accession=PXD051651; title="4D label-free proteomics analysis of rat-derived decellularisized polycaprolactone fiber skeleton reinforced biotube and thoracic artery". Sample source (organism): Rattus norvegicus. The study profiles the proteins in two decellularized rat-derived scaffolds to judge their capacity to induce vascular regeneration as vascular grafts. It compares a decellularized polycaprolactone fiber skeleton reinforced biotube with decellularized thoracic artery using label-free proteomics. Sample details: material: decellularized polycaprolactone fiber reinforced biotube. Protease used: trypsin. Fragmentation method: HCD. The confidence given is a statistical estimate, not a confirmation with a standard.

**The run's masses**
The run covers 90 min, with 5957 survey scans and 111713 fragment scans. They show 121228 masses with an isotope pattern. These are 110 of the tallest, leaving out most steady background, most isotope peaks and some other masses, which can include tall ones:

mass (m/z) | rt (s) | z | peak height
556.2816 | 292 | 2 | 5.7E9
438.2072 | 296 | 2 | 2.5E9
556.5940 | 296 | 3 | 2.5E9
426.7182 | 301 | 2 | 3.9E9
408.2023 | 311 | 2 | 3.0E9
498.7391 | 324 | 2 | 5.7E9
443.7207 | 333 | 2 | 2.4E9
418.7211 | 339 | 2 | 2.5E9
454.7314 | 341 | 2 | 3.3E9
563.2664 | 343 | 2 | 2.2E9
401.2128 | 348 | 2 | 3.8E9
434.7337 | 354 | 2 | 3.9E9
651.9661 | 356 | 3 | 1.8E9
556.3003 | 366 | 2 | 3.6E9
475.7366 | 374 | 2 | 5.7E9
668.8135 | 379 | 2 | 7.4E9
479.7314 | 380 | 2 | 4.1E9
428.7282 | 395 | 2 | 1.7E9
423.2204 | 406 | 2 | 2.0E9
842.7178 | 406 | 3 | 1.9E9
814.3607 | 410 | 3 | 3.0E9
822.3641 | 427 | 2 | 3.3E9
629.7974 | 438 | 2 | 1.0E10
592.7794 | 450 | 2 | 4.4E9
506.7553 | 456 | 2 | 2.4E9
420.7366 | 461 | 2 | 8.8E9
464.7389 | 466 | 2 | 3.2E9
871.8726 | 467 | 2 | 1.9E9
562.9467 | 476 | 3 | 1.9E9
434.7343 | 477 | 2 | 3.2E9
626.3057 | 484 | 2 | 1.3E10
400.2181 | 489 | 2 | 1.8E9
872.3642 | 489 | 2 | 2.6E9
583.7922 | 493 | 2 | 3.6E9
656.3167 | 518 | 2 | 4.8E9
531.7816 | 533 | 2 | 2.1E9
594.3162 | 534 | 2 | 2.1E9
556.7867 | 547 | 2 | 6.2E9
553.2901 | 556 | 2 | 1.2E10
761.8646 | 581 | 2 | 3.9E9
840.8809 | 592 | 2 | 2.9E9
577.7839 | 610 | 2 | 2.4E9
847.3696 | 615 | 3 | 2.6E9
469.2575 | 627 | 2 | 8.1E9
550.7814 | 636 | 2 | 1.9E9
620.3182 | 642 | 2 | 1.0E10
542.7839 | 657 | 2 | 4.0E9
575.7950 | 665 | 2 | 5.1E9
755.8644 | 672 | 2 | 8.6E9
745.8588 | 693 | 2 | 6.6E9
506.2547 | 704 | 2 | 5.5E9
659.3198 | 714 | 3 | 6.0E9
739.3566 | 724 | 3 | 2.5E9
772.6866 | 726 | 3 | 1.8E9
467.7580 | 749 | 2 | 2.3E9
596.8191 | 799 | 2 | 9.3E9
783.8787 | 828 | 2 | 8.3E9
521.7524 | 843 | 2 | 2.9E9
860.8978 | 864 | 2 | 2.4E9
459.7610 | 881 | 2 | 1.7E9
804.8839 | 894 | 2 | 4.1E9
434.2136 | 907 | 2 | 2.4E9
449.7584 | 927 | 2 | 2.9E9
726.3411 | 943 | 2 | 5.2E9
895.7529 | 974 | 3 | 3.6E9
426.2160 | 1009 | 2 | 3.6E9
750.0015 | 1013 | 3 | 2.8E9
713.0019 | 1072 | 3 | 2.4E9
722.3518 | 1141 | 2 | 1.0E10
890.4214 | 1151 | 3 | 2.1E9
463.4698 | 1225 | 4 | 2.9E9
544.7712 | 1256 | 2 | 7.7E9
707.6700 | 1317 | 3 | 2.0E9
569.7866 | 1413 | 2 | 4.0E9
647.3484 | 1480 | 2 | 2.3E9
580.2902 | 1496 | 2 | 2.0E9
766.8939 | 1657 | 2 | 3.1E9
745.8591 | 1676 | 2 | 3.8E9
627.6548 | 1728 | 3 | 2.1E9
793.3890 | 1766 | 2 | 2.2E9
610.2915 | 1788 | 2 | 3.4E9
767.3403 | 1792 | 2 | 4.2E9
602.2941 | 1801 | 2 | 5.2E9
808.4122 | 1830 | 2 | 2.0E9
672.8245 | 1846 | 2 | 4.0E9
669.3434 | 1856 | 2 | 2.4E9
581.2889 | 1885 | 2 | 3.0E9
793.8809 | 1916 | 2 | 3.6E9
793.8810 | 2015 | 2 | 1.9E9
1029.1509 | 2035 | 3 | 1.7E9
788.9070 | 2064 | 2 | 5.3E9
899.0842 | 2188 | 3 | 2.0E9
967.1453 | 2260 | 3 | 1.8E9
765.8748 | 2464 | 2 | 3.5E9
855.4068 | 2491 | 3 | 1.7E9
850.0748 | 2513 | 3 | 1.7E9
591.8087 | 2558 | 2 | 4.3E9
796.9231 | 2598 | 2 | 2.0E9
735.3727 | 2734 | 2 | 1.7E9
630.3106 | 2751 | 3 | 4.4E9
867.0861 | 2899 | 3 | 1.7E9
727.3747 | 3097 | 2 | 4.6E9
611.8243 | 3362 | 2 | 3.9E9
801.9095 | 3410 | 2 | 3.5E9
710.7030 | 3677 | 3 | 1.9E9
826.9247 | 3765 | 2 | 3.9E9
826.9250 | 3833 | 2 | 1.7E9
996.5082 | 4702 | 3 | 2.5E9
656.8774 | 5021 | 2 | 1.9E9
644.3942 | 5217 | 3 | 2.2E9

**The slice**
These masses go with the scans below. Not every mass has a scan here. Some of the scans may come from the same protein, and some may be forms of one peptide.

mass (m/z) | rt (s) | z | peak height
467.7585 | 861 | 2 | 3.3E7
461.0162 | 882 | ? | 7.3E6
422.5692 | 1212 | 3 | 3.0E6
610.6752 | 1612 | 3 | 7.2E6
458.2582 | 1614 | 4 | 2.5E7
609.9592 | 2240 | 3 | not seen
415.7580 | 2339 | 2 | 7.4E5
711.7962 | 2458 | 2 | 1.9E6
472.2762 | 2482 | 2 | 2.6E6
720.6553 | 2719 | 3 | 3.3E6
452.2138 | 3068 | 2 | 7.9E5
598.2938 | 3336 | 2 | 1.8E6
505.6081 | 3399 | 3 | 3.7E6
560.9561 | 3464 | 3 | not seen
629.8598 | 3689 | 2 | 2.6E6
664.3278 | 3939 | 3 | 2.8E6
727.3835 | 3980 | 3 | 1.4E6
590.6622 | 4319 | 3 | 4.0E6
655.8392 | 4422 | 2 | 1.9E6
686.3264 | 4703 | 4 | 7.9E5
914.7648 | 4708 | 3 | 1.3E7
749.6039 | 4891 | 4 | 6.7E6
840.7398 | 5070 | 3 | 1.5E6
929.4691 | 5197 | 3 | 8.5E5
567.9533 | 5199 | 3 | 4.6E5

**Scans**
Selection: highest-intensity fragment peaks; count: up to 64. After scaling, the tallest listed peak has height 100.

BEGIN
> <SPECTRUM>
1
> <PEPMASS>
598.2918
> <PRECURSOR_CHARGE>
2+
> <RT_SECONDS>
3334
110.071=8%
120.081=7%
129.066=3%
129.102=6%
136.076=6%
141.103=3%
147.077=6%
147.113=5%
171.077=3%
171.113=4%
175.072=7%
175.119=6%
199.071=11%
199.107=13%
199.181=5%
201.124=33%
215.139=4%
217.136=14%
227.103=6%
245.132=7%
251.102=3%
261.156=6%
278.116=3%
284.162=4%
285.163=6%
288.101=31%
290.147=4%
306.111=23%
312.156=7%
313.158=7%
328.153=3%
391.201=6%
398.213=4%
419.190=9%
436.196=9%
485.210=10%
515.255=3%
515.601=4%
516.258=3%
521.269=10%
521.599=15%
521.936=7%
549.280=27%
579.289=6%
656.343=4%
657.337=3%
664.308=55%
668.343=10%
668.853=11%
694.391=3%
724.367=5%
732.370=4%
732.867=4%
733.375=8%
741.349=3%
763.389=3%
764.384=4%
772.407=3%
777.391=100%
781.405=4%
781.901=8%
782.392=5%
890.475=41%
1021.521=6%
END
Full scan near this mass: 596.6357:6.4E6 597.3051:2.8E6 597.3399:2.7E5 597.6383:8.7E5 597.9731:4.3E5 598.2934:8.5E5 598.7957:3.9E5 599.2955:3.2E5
Match: SSMILDIC(+57.02)TR [almost certain, 99%]
Protein: Complement C3 (C3, P01026)
Fragment annotation:
y6+: 777.391
y5+: 664.308
y7+: 890.475
b3-H2O+: 288.101
y4+: 549.280
b3+: 306.111
internal-MI-CO: 217.136
y3+: 436.196
b2+: 175.072
internal-MI: 245.132
y8+: 1021.521
a2+: 147.077
y1+: 175.119
a3+: 278.116

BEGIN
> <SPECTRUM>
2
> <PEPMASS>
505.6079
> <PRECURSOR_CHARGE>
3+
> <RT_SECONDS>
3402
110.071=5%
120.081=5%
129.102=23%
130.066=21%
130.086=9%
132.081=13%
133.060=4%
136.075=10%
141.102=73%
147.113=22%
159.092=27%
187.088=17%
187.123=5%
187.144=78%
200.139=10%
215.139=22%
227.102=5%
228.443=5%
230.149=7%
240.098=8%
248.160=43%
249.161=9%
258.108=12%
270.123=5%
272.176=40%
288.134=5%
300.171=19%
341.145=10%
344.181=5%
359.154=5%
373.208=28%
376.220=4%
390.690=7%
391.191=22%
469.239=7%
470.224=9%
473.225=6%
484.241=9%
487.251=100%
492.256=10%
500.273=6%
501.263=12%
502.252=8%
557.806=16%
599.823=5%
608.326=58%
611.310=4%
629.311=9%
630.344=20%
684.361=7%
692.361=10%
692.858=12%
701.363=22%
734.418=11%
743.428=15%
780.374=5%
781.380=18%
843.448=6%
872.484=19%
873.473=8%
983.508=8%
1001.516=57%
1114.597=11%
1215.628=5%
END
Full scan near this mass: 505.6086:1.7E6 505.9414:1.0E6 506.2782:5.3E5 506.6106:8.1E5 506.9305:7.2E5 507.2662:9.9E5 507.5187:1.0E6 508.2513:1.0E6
Match: LWTIEELKEPEK [almost certain, 99%]
Protein: Complement C3 (C3, P01026)
Fragment annotation:
internal-TI-CO: 187.144
y10++: 608.326
y8+: 1001.516
a2+: 272.176
y3+: 373.208
W immonium: 159.092
y1-H2O+: 129.102
y1+: 147.113
internal-TI: 215.139
y11++: 701.363
y2-NH3++: 130.066
y5+: 630.344
y7+: 872.484
b2+: 300.171
y9++: 557.806
y6+: 743.428
y8++: 501.263
y11-NH3++: 692.858
y9+: 1114.597
y8-H2O++: 492.256
y11-H2O++: 692.361
y1-NH3+: 130.086
y4-H2O+: 484.241
y4+: 502.252
y8-H2O+: 983.508
internal-EELK: 500.273
internal-TIEE: 473.225
internal-WT-H2O: 270.123
internal-WT: 288.134
internal-TIE: 344.181
internal-EP: 227.102
y10+: 1215.628
y10-NH3++: 599.823

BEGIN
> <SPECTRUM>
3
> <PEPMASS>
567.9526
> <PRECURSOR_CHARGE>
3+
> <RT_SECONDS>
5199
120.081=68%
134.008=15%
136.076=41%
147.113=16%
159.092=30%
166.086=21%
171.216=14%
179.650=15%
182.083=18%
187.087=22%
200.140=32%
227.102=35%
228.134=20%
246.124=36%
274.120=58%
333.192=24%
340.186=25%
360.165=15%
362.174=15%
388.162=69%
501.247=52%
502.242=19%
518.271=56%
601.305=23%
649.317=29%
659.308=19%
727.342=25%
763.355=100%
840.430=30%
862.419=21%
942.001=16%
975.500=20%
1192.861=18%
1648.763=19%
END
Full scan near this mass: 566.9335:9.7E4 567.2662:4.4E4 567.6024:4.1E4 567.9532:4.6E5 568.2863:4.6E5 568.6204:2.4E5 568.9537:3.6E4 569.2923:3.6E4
Match: SWNIPELVNMGQWK [almost certain, 99%]
Protein: Complement C3 (C3, P01026)
Fragment annotation:
y6+: 763.355
b3+: 388.162
b2+: 274.120
y4+: 518.271
b4+: 501.247
a2+: 246.124
internal-PE: 227.102
internal-NI-CO: 200.140
b7+: 840.430
W immonium: 159.092
y5+: 649.317
internal-IPE: 340.186
b6+: 727.342
y2+: 333.192
y10++: 601.305
y7+: 862.419
y8+: 975.500
internal-NI: 228.134
y1+: 147.113
a3+: 360.165

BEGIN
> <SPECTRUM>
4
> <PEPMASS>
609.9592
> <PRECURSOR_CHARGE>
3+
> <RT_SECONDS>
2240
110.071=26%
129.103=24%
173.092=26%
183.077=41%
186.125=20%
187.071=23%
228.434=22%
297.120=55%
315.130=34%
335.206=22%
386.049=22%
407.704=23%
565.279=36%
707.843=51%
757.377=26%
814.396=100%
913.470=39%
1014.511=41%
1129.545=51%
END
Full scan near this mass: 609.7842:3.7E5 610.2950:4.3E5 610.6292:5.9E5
Match: EANVDAVDTVGC(+57.02)TALHR [highly likely, 90%]
Protein: Uncharacterized protein RGD1561893_predicted (RGD1561893_predicted, A6IP01)
Fragment annotation:
y7+: 814.396
b3-H2O+: 297.120
y10+: 1129.545
y13++: 707.843
b2-H2O+: 183.077
y9+: 1014.511
y8+: 913.470
y10++: 565.279
b3+: 315.130
y6+: 757.377
H immonium: 110.071
a2+: 173.092
y7++: 407.704
internal-DA: 187.071

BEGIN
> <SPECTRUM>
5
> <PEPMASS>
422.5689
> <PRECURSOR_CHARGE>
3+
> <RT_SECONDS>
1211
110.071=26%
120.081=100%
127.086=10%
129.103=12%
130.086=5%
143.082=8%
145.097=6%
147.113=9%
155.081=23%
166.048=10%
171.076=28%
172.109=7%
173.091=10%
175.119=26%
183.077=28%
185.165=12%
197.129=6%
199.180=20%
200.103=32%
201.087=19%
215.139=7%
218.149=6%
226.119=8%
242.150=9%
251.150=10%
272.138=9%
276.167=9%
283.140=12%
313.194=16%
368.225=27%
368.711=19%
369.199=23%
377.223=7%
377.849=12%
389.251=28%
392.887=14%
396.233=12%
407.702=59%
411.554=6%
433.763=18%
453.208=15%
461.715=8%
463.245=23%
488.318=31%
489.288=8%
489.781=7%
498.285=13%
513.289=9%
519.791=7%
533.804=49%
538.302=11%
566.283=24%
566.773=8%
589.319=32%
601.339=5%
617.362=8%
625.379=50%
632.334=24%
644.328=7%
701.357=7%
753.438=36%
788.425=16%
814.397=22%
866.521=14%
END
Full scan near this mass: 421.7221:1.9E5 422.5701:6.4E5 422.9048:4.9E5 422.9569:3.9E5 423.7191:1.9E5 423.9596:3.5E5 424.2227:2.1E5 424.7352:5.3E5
Match: AQAEIQHVLTR [almost certain, 99%]
Protein: Sphingomyelin phosphodiesterase 2 (Smpd2, Q9ET64)
Fragment annotation:
y5+: 625.379
y9++: 533.804
y6+: 753.438
b2+: 200.103
y10-NH3++: 589.319
y4+: 488.318
b2-NH3+: 183.077
y3+: 389.251
y1+: 175.119
H immonium: 110.071
y6-NH3++: 368.711
y7++: 433.763
y5++: 313.194
y7+: 866.521
y8++: 498.285
y2+: 276.167
y6++: 377.223
a2+: 172.109

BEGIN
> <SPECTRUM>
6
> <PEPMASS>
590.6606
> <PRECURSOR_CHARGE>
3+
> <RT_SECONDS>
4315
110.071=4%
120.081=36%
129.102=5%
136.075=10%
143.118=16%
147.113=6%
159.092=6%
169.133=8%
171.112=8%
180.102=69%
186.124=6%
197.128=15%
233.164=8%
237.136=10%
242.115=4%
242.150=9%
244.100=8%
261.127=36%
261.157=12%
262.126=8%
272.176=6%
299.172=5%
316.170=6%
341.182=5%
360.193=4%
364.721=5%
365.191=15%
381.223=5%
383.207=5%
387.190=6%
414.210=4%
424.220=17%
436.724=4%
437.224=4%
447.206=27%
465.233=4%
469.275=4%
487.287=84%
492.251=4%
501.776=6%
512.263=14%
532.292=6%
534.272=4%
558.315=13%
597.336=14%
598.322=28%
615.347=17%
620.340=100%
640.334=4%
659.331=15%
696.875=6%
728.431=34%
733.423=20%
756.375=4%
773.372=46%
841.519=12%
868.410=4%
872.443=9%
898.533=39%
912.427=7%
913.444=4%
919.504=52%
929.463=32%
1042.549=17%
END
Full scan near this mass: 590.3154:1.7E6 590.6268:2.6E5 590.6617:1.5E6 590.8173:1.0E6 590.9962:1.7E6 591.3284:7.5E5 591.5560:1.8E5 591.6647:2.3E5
Match: VHQFFNVGLIQPGSVK [almost certain, 99%]
Protein: Complement C3 (C3, P01026)
Fragment annotation:
y5+: 487.287
b6+: 773.372
y9+: 898.533
F immonium: 120.081
y7+: 728.431
b8+: 929.463
y6-NH3+: 598.322
y6+: 615.347
b9+: 1042.549
internal-GL-CO: 143.118
b3+: 365.191
b5+: 659.331
b4+: 512.263
y6-H2O+: 597.336
y8+: 841.519
b2+: 237.136
internal-IQ: 242.150
b7+: 872.443
internal-GL: 171.112
b8-NH3+: 912.427
y1+: 147.113
b6++: 387.190
y1-H2O+: 129.102
internal-PGSV: 341.182
y6-H2O++: 299.172
y7++: 364.721
y5-H2O+: 469.275
b7++ iso1: 437.224
H immonium: 110.071
b7++: 436.724
internal-PGS: 242.115
b8++: 465.233

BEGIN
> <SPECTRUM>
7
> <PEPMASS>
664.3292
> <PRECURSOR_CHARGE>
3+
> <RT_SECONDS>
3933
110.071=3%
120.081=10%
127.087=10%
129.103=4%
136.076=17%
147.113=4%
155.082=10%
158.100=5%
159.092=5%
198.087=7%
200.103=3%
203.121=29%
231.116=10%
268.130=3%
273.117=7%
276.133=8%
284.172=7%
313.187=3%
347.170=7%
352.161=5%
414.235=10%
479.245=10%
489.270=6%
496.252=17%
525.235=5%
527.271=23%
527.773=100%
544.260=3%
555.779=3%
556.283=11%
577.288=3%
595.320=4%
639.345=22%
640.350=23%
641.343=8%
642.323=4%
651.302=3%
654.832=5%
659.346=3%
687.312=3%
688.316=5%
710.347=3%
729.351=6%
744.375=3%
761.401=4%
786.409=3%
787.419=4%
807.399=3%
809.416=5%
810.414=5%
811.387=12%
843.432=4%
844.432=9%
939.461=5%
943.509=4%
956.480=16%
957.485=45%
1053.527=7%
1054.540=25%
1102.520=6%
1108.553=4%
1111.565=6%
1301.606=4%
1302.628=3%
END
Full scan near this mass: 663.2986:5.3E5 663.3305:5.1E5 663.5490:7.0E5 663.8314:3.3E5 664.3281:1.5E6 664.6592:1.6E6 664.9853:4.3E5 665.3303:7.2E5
Match: MVFQALAQYQTDVPDHK [almost certain, 99%]
Protein: a variant or close relative of Complement C3 (C3, P01026)
Fragment annotation:
a2+: 203.121
y4+: 496.252
Y immonium: 136.076
y7+: 811.387
F immonium: 120.081
b2+: 231.116
y2+: 284.172
internal-FQA: 347.170
y9+: 1102.520
y8+: 939.461
y1+: 147.113
y11+: 1301.606
y1-H2O+: 129.103
b7+: 761.401
y5+: 595.320
y3++: 200.103
H immonium: 110.071
y14++: 807.399
b7-NH3+: 744.375
internal-QAL: 313.187
y6+: 710.347

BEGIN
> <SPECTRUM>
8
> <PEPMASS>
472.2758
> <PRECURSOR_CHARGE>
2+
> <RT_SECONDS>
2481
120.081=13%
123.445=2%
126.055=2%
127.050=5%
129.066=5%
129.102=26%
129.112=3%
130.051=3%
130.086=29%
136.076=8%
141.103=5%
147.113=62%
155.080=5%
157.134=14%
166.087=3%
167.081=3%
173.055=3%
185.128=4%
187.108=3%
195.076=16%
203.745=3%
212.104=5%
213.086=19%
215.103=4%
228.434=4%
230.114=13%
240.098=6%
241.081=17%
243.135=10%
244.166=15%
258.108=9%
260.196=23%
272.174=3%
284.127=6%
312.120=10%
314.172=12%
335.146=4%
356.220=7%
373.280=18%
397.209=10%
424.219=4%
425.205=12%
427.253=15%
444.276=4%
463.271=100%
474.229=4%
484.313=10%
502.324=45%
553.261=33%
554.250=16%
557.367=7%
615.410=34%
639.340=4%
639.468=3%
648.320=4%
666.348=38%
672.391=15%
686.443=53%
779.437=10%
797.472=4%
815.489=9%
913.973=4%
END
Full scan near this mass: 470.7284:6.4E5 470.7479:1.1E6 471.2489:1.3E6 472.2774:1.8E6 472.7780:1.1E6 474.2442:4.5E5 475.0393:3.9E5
Match: QEALELIK [almost certain, 99%]
Protein: Complement C3 (C3, P01026)
Fragment annotation:
p-H2O++: 463.271
y1+: 147.113
y6+: 686.443
y4+: 502.324
b6-H2O+: 666.348
y5+: 615.410
b5-H2O+: 553.261
y1-NH3+: 130.086
y1-H2O+: 129.102
y2+: 260.196
y3+: 373.280
b2-NH3+: 241.081
b5-NH3+: 554.250
internal-ALEL: 427.253
internal-AL-CO: 157.134
a2+: 230.114
internal-EAL: 314.172
b4-NH3+: 425.205
internal-LE: 243.135
y4-H2O+: 484.313
b3-NH3+: 312.120
b2+: 258.108
y7+: 815.489
internal-LEL: 356.220
b2-H2O+: 240.098
b4-H2O+: 424.219
internal-AL: 185.128
y7-H2O+: 797.472

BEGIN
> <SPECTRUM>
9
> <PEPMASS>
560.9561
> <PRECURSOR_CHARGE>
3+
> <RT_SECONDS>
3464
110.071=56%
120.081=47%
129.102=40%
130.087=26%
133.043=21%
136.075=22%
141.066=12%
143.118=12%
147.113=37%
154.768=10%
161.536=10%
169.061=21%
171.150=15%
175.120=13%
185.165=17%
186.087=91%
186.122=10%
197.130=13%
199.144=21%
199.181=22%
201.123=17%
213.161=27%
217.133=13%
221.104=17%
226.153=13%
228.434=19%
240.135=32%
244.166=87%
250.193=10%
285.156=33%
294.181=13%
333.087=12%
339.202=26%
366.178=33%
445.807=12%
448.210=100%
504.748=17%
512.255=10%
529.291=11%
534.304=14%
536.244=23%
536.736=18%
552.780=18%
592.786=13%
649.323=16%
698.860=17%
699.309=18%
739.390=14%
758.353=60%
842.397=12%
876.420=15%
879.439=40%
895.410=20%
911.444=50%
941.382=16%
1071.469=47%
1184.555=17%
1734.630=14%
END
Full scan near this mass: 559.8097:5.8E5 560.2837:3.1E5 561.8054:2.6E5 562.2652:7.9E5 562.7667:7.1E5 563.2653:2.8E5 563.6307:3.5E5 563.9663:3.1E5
Match: ANVVLLC(+57.02)GDLNMHPK [almost certain, 99%]
Protein: Sphingomyelin phosphodiesterase 2 (Smpd2, Q9ET64)
Fragment annotation:
b2+: 186.087
y2+: 244.166
H immonium: 110.071
y8+: 911.444
y9+: 1071.469
y1-H2O+: 129.102
y1+: 147.113
b3+: 285.156
y1-NH3+: 130.087
y9++: 536.244
b2-NH3+: 169.061
C(cam) immonium: 133.043
y10+: 1184.555
y12++: 698.860
y11++: 649.323
y6+: 739.390
y2-H2O+: 226.153
y10++: 592.786
internal-C(+57.02)GD: 333.087

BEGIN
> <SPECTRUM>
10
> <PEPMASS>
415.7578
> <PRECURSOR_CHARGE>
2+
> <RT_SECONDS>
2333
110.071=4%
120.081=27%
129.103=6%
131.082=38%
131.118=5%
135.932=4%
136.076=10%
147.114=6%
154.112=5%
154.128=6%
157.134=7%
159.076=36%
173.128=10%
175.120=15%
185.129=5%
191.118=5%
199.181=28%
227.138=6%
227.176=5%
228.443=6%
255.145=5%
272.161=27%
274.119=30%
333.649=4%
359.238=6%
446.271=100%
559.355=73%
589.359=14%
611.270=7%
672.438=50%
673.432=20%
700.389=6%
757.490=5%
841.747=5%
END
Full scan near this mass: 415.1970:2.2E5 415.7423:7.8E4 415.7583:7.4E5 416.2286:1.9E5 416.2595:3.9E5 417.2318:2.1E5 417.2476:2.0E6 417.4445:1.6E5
Match: SALISALR [almost certain, 98%]
Protein: Sphingomyelin phosphodiesterase 2 (Smpd2, Q9ET64)
Fragment annotation:
y4+: 446.271
y5+: 559.355
y6+: 672.438
a2+: 131.082
b2+: 159.076
internal-LI-CO: 199.181
b3+: 272.161
y1+: 175.120
internal-AL-CO: 157.134
y3+: 359.238
internal-LI: 227.176
internal-AL: 185.129

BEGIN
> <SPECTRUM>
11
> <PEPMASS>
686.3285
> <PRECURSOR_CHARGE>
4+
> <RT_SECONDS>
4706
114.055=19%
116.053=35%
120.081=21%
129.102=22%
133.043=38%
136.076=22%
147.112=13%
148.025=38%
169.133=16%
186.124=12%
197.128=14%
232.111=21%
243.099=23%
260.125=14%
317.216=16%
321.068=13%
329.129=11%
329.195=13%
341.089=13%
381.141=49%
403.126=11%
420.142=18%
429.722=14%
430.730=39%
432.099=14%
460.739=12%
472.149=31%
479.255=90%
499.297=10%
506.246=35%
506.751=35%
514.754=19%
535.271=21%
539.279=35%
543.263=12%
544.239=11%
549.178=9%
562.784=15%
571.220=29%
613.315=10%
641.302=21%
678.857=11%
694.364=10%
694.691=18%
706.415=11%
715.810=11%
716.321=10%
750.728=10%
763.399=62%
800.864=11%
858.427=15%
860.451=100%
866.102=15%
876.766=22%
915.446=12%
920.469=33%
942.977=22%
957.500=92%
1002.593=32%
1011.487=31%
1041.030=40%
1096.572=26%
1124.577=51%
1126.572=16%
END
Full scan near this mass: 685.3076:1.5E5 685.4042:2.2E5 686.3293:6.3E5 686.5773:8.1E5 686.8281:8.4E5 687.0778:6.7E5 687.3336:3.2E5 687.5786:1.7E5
Match: (+42.01)-AEC(+57.02)C(+57.02)VPVC(+57.02)QRPIC(+57.02)IPPPYADLGK [highly likely, 90%]
Protein: Non-selective voltage-gated ion channel VDAC2 (Vdac2, P81155)
Fragment annotation:
y8+: 860.451
y9+: 957.500
y9++: 479.255
y7+: 763.399
y18++: 1041.030
y8++: 430.730
C(cam) immonium: 133.043
b2+: 243.099
y1-H2O+: 129.102
y16++: 942.977
Y immonium: 136.076
b1+: 114.055
y3+: 317.216
y1+: 147.112
y2-H2O+: 186.124
b3+: 403.126
internal-PPYAD: 544.239
y18+++: 694.364
internal-EC(+57.02)C(+57.02)V: 549.178

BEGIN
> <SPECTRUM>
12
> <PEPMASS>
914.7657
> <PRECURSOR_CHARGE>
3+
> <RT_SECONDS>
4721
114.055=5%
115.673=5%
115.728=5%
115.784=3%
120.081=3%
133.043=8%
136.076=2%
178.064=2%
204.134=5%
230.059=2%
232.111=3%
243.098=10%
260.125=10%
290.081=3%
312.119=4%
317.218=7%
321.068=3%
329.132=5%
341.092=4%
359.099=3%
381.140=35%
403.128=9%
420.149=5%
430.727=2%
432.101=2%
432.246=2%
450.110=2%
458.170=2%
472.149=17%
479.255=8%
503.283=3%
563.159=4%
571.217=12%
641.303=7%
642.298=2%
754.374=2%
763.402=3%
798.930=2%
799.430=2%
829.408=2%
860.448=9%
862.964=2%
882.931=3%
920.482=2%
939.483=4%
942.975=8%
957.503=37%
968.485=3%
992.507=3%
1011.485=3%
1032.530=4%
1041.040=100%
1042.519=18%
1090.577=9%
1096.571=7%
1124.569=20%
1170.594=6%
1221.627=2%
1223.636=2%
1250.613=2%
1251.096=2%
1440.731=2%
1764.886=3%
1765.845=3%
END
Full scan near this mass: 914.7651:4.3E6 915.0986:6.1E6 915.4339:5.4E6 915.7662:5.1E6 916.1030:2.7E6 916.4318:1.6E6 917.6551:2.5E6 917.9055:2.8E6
Same neutral mass as scan 11, at another charge and at about the same time. Recurring here: scan 11's y3+, y7+, y8+, y8++, y9+, y9++, y16++ and y18++.
Match: (+42.01)-AEC(+57.02)C(+57.02)VPVC(+57.02)QRPIC(+57.02)IPPPYADLGK [almost certain, 99%]
Protein: Non-selective voltage-gated ion channel VDAC2 (Vdac2, P81155)
Fragment annotation:
y18++: 1041.040
y9+: 957.503
b2+: 243.098
y19++: 1090.577
b3+: 403.128
y8+: 860.448
C(cam) immonium: 133.043
y16++: 942.975
y9++: 479.255
y3+: 317.218
y20++: 1170.594
b1+: 114.055
y2+: 204.134
y9-H2O+: 939.483
b4+: 563.159
y18-NH3++: 1032.530
y7+: 763.402
internal-C(+57.02)C(+57.02): 321.068
internal-EC(+57.02): 290.081
y17++: 992.507
y5+: 503.283
y4+: 432.246
y21++: 1250.613
y14++ iso1: 799.430
internal-EC(+57.02)C(+57.02)-H2O: 432.101
y8++: 430.727
internal-EC(+57.02)C(+57.02): 450.110
y14++: 798.930
y15++: 862.964
Y immonium: 136.076

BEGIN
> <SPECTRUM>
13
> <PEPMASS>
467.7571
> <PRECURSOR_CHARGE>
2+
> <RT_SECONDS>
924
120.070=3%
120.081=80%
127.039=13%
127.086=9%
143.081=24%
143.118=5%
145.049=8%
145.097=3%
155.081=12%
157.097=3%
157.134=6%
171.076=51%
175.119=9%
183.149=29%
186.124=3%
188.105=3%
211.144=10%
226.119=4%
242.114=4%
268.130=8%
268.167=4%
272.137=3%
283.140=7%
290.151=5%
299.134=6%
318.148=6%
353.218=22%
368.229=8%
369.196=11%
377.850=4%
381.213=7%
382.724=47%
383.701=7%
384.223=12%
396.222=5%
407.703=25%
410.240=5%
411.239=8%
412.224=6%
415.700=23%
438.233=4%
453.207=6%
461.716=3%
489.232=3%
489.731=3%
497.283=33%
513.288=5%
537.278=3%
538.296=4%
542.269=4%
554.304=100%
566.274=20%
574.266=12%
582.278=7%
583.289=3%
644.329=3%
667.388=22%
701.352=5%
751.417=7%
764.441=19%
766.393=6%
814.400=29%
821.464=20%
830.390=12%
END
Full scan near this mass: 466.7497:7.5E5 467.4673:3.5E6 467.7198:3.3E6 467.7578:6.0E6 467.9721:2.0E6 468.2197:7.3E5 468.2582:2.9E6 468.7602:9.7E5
Match: (-17.03)-QGVLLEHR [more likely than not, 75%]
Protein: Peroxiredoxin-like 2A (Prxl2a, Q6AXX6), if the peptide is right
Fragment annotation:
y4+: 554.304
a4+: 353.218
y5+: 667.388
y1+: 175.119
b3+: 268.130
b4+: 381.213
y4-NH3+: 537.278

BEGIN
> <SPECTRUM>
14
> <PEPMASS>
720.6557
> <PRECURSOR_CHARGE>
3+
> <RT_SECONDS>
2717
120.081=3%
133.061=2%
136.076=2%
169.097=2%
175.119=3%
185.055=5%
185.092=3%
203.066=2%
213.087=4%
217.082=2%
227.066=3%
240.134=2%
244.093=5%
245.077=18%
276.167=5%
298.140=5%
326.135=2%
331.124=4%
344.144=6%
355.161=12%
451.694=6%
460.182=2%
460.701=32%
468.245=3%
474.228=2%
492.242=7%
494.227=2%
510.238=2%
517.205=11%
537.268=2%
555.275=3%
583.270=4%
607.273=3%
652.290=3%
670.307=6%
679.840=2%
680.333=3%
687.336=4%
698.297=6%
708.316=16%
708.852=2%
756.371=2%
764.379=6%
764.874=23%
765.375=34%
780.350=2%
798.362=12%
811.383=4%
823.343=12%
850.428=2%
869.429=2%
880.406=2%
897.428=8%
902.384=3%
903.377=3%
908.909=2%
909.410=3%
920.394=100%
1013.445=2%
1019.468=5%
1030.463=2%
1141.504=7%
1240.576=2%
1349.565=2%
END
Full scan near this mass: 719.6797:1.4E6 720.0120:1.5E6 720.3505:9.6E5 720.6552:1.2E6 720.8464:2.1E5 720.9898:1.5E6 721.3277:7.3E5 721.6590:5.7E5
Match: EDVPAADLSDQVPDTDSETR [almost certain, 99%]
Protein: a variant or close relative of Complement C3 (C3, P01026)
Fragment annotation:
y8+: 920.394
y8++: 460.701
b2+: 245.077
y6+: 708.316
y7+: 823.343
internal-PAAD: 355.161
b11+: 1141.504
y4+: 492.242
y8-H2O++: 451.694
b7+: 698.297
b3+: 344.144
a7+: 670.307
y9+: 1019.468
internal-SD-H2O: 185.055
internal-DQ: 244.093
y2+: 276.167
internal-PD: 213.087
internal-SDQ: 331.124
b8+: 811.383
b6+: 583.270
y8-NH3+: 903.377
internal-PAADL: 468.245
a6+: 555.275
internal-PD-CO: 185.092
y8-H2O+: 902.384
y5+: 607.273
b2-H2O+: 227.066
y17++ iso1: 909.410
y1+: 175.119
y14-H2O++: 780.350
internal-SD: 203.066
y17++: 908.909
y4-H2O+: 474.228
internal-PAA: 240.134
b12+: 1240.576
b9-H2O+: 880.406
internal-PA: 169.097
b3-H2O+: 326.135
y12+: 1349.565
y9++: 510.238
b10+: 1013.445
b5-H2O+: 494.227
a2+: 217.082

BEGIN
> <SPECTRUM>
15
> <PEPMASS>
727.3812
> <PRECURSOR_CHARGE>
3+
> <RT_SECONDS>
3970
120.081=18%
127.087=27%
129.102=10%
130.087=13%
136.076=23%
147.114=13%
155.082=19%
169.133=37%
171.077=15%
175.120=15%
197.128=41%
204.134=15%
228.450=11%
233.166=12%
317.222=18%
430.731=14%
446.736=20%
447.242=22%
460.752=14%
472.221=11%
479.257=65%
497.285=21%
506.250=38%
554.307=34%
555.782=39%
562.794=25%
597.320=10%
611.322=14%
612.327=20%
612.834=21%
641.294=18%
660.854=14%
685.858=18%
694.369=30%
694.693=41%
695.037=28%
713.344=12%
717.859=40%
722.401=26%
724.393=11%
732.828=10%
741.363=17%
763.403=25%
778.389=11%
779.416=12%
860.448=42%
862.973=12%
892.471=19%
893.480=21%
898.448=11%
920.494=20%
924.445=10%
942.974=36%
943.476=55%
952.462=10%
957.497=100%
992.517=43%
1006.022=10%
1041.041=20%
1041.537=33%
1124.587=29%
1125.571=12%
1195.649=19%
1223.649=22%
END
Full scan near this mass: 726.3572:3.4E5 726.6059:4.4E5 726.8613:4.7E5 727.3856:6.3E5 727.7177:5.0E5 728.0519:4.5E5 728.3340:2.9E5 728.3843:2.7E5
Relative to scan 12, this peptide measures about 562.15 Da lighter. Shared peaks include that scan's y8+, y8++, y9+, y9++, y15++, y16++, y17++ and y18++.
Match: VPVC(+57.02)QRPIC(+57.02)IPPPYADLGK [almost certain, 99%]
Protein: Non-selective voltage-gated ion channel VDAC2 (Vdac2, P81155)
Fragment annotation:
y9+: 957.497
y9++: 479.257
y16++ iso1: 943.476
y17++: 992.517
y8+: 860.448
b2+: 197.128
b9++: 555.782
a2+: 169.133
y16++: 942.974
y18++ iso1: 1041.537
y7+: 763.403
Y immonium: 136.076
b10+: 1223.649
y18++: 1041.041
b10++: 612.327
a10+: 1195.649
y3+: 317.222
internal-PPPYAD: 641.294
y2+: 204.134
y8++: 430.731
b11++: 660.854
y1-NH3+: 130.087
y1+: 147.114
y15++: 862.973
y1-H2O+: 129.102

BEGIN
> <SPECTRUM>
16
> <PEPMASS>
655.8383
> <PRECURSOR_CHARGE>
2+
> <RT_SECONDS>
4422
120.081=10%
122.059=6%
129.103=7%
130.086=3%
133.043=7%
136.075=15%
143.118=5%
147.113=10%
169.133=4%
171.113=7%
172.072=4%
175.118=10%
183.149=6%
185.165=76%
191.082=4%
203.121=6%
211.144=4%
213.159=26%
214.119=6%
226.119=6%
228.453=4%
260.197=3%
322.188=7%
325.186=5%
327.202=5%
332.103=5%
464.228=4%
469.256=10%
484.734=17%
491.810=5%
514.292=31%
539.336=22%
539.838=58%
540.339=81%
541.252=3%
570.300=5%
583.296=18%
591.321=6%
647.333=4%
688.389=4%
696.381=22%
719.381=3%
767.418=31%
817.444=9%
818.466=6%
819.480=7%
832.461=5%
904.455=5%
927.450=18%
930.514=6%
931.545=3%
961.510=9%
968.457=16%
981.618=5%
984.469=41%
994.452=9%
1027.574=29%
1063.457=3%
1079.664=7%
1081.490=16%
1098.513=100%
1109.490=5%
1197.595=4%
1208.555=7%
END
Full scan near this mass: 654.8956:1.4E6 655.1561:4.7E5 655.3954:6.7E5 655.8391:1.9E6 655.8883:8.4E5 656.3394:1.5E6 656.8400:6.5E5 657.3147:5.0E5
Match: LVNGC(+57.02)ALNFFR [almost certain, 99%]
Protein: NADH dehydrogenase [ubiquinone] 1 alpha subcomplex subunit 8 (Ndufa8, F7EXQ7)
Fragment annotation:
y9+: 1098.513
a2+: 185.165
y8+: 984.469
y6+: 767.418
b2+: 213.159
y5+: 696.381
y7+: 927.450
y4+: 583.296
y9-NH3+: 1081.490
y1+: 175.118
y3+: 469.256
F immonium: 120.081
C(cam) immonium: 133.043
y2+: 322.188
internal-VN: 214.119
b3+: 327.202
internal-NGC(+57.02): 332.103
internal-NG: 172.072
y7++: 464.228
y9-NH3++: 541.252

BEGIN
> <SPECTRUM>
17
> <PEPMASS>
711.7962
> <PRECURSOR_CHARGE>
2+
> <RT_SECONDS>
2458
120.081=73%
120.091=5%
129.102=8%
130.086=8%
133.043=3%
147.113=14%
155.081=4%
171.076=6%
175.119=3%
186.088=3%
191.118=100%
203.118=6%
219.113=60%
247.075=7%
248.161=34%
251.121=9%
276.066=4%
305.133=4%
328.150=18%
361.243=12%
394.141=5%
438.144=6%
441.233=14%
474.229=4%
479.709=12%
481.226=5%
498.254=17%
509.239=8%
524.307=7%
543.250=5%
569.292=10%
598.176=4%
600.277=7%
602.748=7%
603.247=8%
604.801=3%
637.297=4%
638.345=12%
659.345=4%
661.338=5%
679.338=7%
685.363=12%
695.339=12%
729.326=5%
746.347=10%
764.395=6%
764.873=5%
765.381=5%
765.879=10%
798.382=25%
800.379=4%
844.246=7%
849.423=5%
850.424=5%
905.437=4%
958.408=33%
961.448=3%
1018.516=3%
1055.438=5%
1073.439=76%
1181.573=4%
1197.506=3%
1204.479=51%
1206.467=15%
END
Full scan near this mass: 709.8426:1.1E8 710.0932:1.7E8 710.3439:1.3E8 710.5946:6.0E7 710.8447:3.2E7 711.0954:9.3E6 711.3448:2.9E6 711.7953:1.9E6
Match: AFMDC(+57.02)C(+57.02)NYITK [almost certain, 99%]
Protein: Complement C3 (C3, P01026)
Fragment annotation:
a2+: 191.118
y8+: 1073.439
F immonium: 120.081
b2+: 219.113
y9+: 1204.479
y2+: 248.161
y7+: 958.408
y6+: 798.382
y1+: 147.113
y3+: 361.243
y7++: 479.709
y5+: 638.345
y1-H2O+: 129.102
y9++ iso1: 603.247
y1-NH3+: 130.086
y4+: 524.307
internal-MD: 247.075
y9++: 602.748
internal-C(+57.02)NY: 438.144
internal-FMD: 394.141
internal-C(+57.02)C(+57.02)NY: 598.176
internal-DC(+57.02): 276.066
C(cam) immonium: 133.043

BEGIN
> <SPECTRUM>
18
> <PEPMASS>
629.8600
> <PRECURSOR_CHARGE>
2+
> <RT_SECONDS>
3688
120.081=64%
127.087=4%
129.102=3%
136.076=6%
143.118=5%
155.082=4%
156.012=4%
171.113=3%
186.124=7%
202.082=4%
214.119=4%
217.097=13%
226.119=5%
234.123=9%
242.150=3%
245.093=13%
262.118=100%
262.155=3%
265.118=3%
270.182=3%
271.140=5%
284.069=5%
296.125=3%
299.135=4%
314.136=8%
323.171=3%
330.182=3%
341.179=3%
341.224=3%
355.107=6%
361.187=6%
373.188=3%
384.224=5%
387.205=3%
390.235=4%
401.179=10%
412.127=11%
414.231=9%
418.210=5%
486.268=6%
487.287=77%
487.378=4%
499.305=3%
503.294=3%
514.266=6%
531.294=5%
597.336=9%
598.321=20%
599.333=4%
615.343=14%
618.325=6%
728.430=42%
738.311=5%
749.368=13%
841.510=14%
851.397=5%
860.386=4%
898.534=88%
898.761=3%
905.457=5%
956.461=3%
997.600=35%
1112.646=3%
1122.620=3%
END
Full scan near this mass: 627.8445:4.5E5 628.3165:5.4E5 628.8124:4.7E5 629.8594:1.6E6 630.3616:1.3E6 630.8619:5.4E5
Compared with scan 6, the neutral mass is about 511.25 Da lighter. Shared peaks include scan 6's y5+, y6+, y7+, y8+ and y9+. Shifted by that mass: that scan's b6+ to 262.118 (b2+ here), b7+ to 361.187 (b3+ here), b8+ to 418.210 (b4+ here), b9+ to 531.294 (b5+ here).
Match: FNVGLIQPGSVK [almost certain, 99%]
Protein: Complement C3 (C3, P01026)
Fragment annotation:
b2+: 262.118
y9+: 898.534
y5+: 487.287
F immonium: 120.081
y7+: 728.430
y10+: 997.600
y6-NH3+: 598.321
y8+: 841.510
y6+: 615.343
b2-NH3+: 245.093
b4-NH3+: 401.179
a2+: 234.123
y6-H2O+: 597.336
internal-NV-CO: 186.124
b3+: 361.187
b5-NH3+: 514.266
internal-GL-CO: 143.118
internal-NVGL: 384.224
b4+: 418.210
internal-NVG: 271.140
b5+: 531.294
internal-QP: 226.119
internal-NV: 214.119
internal-PG: 155.082
y4+: 390.235
internal-PG-CO: 127.087
internal-VGL: 270.182
y1-H2O+: 129.102
y10++: 499.305
internal-IQ: 242.150
internal-GL: 171.113
internal-PGSV: 341.179
a5+: 503.294

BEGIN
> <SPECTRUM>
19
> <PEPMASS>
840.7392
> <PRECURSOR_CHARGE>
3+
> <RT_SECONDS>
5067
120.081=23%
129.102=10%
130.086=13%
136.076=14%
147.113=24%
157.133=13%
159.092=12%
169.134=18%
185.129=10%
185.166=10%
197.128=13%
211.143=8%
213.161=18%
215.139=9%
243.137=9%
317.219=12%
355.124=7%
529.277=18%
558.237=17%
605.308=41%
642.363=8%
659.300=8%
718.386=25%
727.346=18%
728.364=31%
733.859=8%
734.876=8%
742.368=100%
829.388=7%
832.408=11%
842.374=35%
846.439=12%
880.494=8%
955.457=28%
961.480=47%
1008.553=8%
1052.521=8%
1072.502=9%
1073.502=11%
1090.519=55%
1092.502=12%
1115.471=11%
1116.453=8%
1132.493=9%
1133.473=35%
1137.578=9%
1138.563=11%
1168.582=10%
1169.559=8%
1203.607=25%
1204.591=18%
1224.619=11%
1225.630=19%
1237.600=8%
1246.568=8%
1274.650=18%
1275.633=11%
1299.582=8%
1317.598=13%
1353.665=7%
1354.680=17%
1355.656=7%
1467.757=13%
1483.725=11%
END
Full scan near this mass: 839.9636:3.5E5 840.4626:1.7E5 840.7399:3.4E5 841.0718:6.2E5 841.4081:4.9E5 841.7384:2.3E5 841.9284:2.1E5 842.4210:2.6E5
Match: WN(+0.98)TDNTLGTEIAIEDQIC(+57.02)QGLK [about even, 50%] or WNTDN(+0.98)TLGTEIAIEDQIC(+57.02)QGLK [less likely, 35%]
The fragments leave the site open.
Protein: Non-selective voltage-gated ion channel VDAC2 (Vdac2, P81155)
Fragment annotation (first sequence):
y9+: 1090.519
y8+: 961.480
y5+: 605.308
b10+: 1133.473
y6+: 718.386
y10+: 1203.607
y1+: 147.113
y11+: 1274.650
b12+: 1317.598
y1-NH3+: 130.086
y7+: 846.439
y3+: 317.219
W immonium: 159.092
y9-NH3+: 1073.502
b10-H2O+: 1115.471
y1-H2O+: 129.102
y9-H2O+: 1072.502
b12-H2O+: 1299.582
b10-NH3+: 1116.453
b11+: 1246.568

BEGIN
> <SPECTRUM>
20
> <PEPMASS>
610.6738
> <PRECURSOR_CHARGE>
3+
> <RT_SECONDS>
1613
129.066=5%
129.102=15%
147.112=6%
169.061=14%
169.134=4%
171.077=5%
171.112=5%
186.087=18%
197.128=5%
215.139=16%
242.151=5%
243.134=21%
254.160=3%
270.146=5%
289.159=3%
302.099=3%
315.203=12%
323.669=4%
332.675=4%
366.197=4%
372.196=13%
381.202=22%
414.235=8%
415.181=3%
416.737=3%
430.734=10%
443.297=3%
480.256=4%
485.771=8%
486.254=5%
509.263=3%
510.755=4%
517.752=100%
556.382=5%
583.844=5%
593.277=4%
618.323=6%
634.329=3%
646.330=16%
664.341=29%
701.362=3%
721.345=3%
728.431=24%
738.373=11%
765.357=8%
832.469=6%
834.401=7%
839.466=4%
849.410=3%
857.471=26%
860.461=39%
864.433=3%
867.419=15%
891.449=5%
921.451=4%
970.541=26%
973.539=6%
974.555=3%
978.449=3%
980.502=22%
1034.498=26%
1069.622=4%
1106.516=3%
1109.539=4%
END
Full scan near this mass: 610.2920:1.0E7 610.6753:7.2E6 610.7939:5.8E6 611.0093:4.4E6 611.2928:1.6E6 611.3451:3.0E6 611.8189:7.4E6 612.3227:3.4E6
Match: PRPEPSPVIEGDLKPAK [almost certain, 99%]
Protein: NADH dehydrogenase [ubiquinone] 1 alpha subcomplex subunit 8 (Ndufa8, F7EXQ7)
Fragment annotation:
b8+: 860.461
b6+: 664.341
y8+: 857.471
y7+: 728.431
b7++: 381.202
b6-H2O+: 646.330
y1-H2O+: 129.102
b7-H2O++: 372.196
y3+: 315.203
b8++: 430.734
internal-GDLK: 414.235
y1+: 147.112
a8+: 832.469
b9+: 973.539
y11++: 583.844
y5+: 556.382
b6-H2O++: 323.669
b6++: 332.675
b4+: 480.256
y10+: 1069.622
y8-H2O+: 839.466
b2+: 254.160
internal-IEGD: 415.181
y4+: 443.297
b5++: 289.159
internal-EGD: 302.099

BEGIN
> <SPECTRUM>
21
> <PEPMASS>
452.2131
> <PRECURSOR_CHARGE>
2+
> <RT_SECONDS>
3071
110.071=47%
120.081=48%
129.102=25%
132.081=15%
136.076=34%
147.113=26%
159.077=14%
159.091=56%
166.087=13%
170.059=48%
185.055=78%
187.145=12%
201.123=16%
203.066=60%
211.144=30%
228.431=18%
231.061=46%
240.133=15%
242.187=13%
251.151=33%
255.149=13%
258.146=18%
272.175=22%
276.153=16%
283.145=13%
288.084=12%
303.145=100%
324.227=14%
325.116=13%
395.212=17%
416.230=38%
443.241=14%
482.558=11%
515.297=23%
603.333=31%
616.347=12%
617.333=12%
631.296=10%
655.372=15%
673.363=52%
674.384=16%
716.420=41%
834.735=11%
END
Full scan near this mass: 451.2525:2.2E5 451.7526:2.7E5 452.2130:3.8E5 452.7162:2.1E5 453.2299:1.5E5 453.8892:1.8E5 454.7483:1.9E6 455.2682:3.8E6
Match: DDGTVIHF [almost certain, 99%]
Protein: Transcription factor BTF3 (Btf3l4, A0ABK0LKW9)
Fragment annotation:
y2+: 303.145
a2+: 203.066
y6+: 673.363
F immonium: 120.081
H immonium: 110.071
b2+: 231.061
y3+: 416.230
y4+: 515.297
internal-GTV: 258.146
internal-GTV-H2O: 240.133
y1+: 166.087
b3+: 288.084
y5+: 616.347

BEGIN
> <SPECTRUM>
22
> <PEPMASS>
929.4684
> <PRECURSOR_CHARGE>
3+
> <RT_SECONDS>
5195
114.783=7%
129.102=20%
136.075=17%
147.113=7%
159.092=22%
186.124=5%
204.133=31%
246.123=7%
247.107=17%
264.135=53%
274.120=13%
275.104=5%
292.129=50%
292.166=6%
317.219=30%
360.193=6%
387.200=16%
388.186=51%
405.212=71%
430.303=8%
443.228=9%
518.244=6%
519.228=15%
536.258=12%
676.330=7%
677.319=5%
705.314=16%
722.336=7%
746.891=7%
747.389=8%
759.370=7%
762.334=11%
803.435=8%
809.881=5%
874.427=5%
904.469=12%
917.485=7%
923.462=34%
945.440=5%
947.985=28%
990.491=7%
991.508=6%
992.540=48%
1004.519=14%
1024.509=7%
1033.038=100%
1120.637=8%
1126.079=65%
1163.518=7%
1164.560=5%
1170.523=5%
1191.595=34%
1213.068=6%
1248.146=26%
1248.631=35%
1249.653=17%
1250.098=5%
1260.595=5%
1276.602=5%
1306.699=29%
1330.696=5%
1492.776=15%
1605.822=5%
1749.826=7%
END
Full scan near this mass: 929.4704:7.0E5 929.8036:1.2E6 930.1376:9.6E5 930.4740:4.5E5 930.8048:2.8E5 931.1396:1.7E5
Match: QYLMWGLSSDLWGEKPNTSYIIGK [almost certain, 99%]
Protein: Complement C3 (C3, P01026)
Fragment annotation:
y19++: 1033.038
b3+: 405.212
y20++: 1126.079
a2+: 264.135
b3-NH3+: 388.186
b2+: 292.129
y9+: 992.540
y21++: 1191.595
p-H2O+++: 923.462
y2+: 204.133
y3+: 317.219
y12+: 1306.699
y17++: 947.985
y22++: 1248.146
W immonium: 159.092
y1-H2O+: 129.102
Y immonium: 136.075
b3-H2O+: 387.200
b5-NH3+: 705.314
b4-NH3+: 519.228
y13+: 1492.776
y18++: 1004.519
b2-H2O+: 274.120
y16++: 904.469
b4+: 536.258
b6-NH3+: 762.334
y14++: 803.435
y4+: 430.303
y10+: 1120.637
y13++ iso1: 747.389
b10-H2O+: 1163.518
internal-PNTSYI: 676.330
y19-NH3++: 1024.509
y1+: 147.113
y13++: 746.891
b5+: 722.336
b4-H2O+: 518.244
y2-H2O+: 186.124
b20-NH3++: 1170.523
b11-H2O+: 1276.602
b2-NH3+: 275.104
b7-H2O+: 874.427

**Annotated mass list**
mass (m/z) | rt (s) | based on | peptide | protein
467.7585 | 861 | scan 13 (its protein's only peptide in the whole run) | (-17.03)-QGVLLEHR (uncertain) | Prxl2a, if the peptide is right (rests on one peptide)
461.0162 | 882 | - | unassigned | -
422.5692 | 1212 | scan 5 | AQAEIQHVLTR | Smpd2
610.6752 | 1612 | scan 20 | PRPEPSPVIEGDLKPAK | Ndufa8
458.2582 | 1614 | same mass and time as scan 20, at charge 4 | PRPEPSPVIEGDLKPAK | Ndufa8
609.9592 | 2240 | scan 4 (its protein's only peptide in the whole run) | EANVDAVDTVGC(+57.02)TALHR | Uncharacterized protein RGD1561893_predicted (A6IP01) (rests on one peptide)
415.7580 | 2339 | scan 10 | SALISALR | Smpd2
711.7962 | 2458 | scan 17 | AFMDC(+57.02)C(+57.02)NYITK | C3
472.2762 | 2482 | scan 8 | QEALELIK | C3
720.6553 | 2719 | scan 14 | EDVPAADLSDQVPDTDSETR | a variant or close relative of C3
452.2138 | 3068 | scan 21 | DDGTVIHF | Btf3l4
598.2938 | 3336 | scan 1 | SSMILDIC(+57.02)TR | C3
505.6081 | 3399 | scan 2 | LWTIEELKEPEK | C3
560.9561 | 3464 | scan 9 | ANVVLLC(+57.02)GDLNMHPK | Smpd2
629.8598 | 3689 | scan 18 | FNVGLIQPGSVK | C3
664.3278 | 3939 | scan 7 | MVFQALAQYQTDVPDHK | a variant or close relative of C3
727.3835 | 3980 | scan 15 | VPVC(+57.02)QRPIC(+57.02)IPPPYADLGK | Vdac2
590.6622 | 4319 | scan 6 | VHQFFNVGLIQPGSVK | C3
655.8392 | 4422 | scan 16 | LVNGC(+57.02)ALNFFR | Ndufa8
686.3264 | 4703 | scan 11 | (+42.01)-AEC(+57.02)C(+57.02)VPVC(+57.02)QRPIC(+57.02)IPPPYADLGK | Vdac2
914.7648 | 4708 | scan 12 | (+42.01)-AEC(+57.02)C(+57.02)VPVC(+57.02)QRPIC(+57.02)IPPPYADLGK | Vdac2
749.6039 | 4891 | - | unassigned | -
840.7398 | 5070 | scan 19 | WN(+0.98)TDNTLGTEIAIEDQIC(+57.02)QGLK (site uncertain) | Vdac2
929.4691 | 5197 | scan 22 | QYLMWGLSSDLWGEKPNTSYIIGK | C3
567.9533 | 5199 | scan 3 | SWNIPELVNMGQWK | C3

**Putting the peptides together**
- Scans 1, 2, 3, 6, 7, 8, 14, 17, 18 and 22: 10 peptides of Complement C3 (C3, P01026) or of its close relatives.
- Scans 5, 9 and 10: 3 peptides of Sphingomyelin phosphodiesterase 2 (Smpd2, Q9ET64). These scans cover residues 170-184, 300-307 and 385-395 of its 422 residues.
- Scans 11, 12, 15 and 19: 3 peptides of Non-selective voltage-gated ion channel VDAC2 (Vdac2, P81155). These scans cover residues 2-24 and 87-108 of its 295 residues.
- Scans 16 and 20: 2 peptides of NADH dehydrogenase [ubiquinone] 1 alpha subcomplex subunit 8 (Ndufa8, F7EXQ7). These scans cover residues 113-123 and 197-213 of its 223 residues.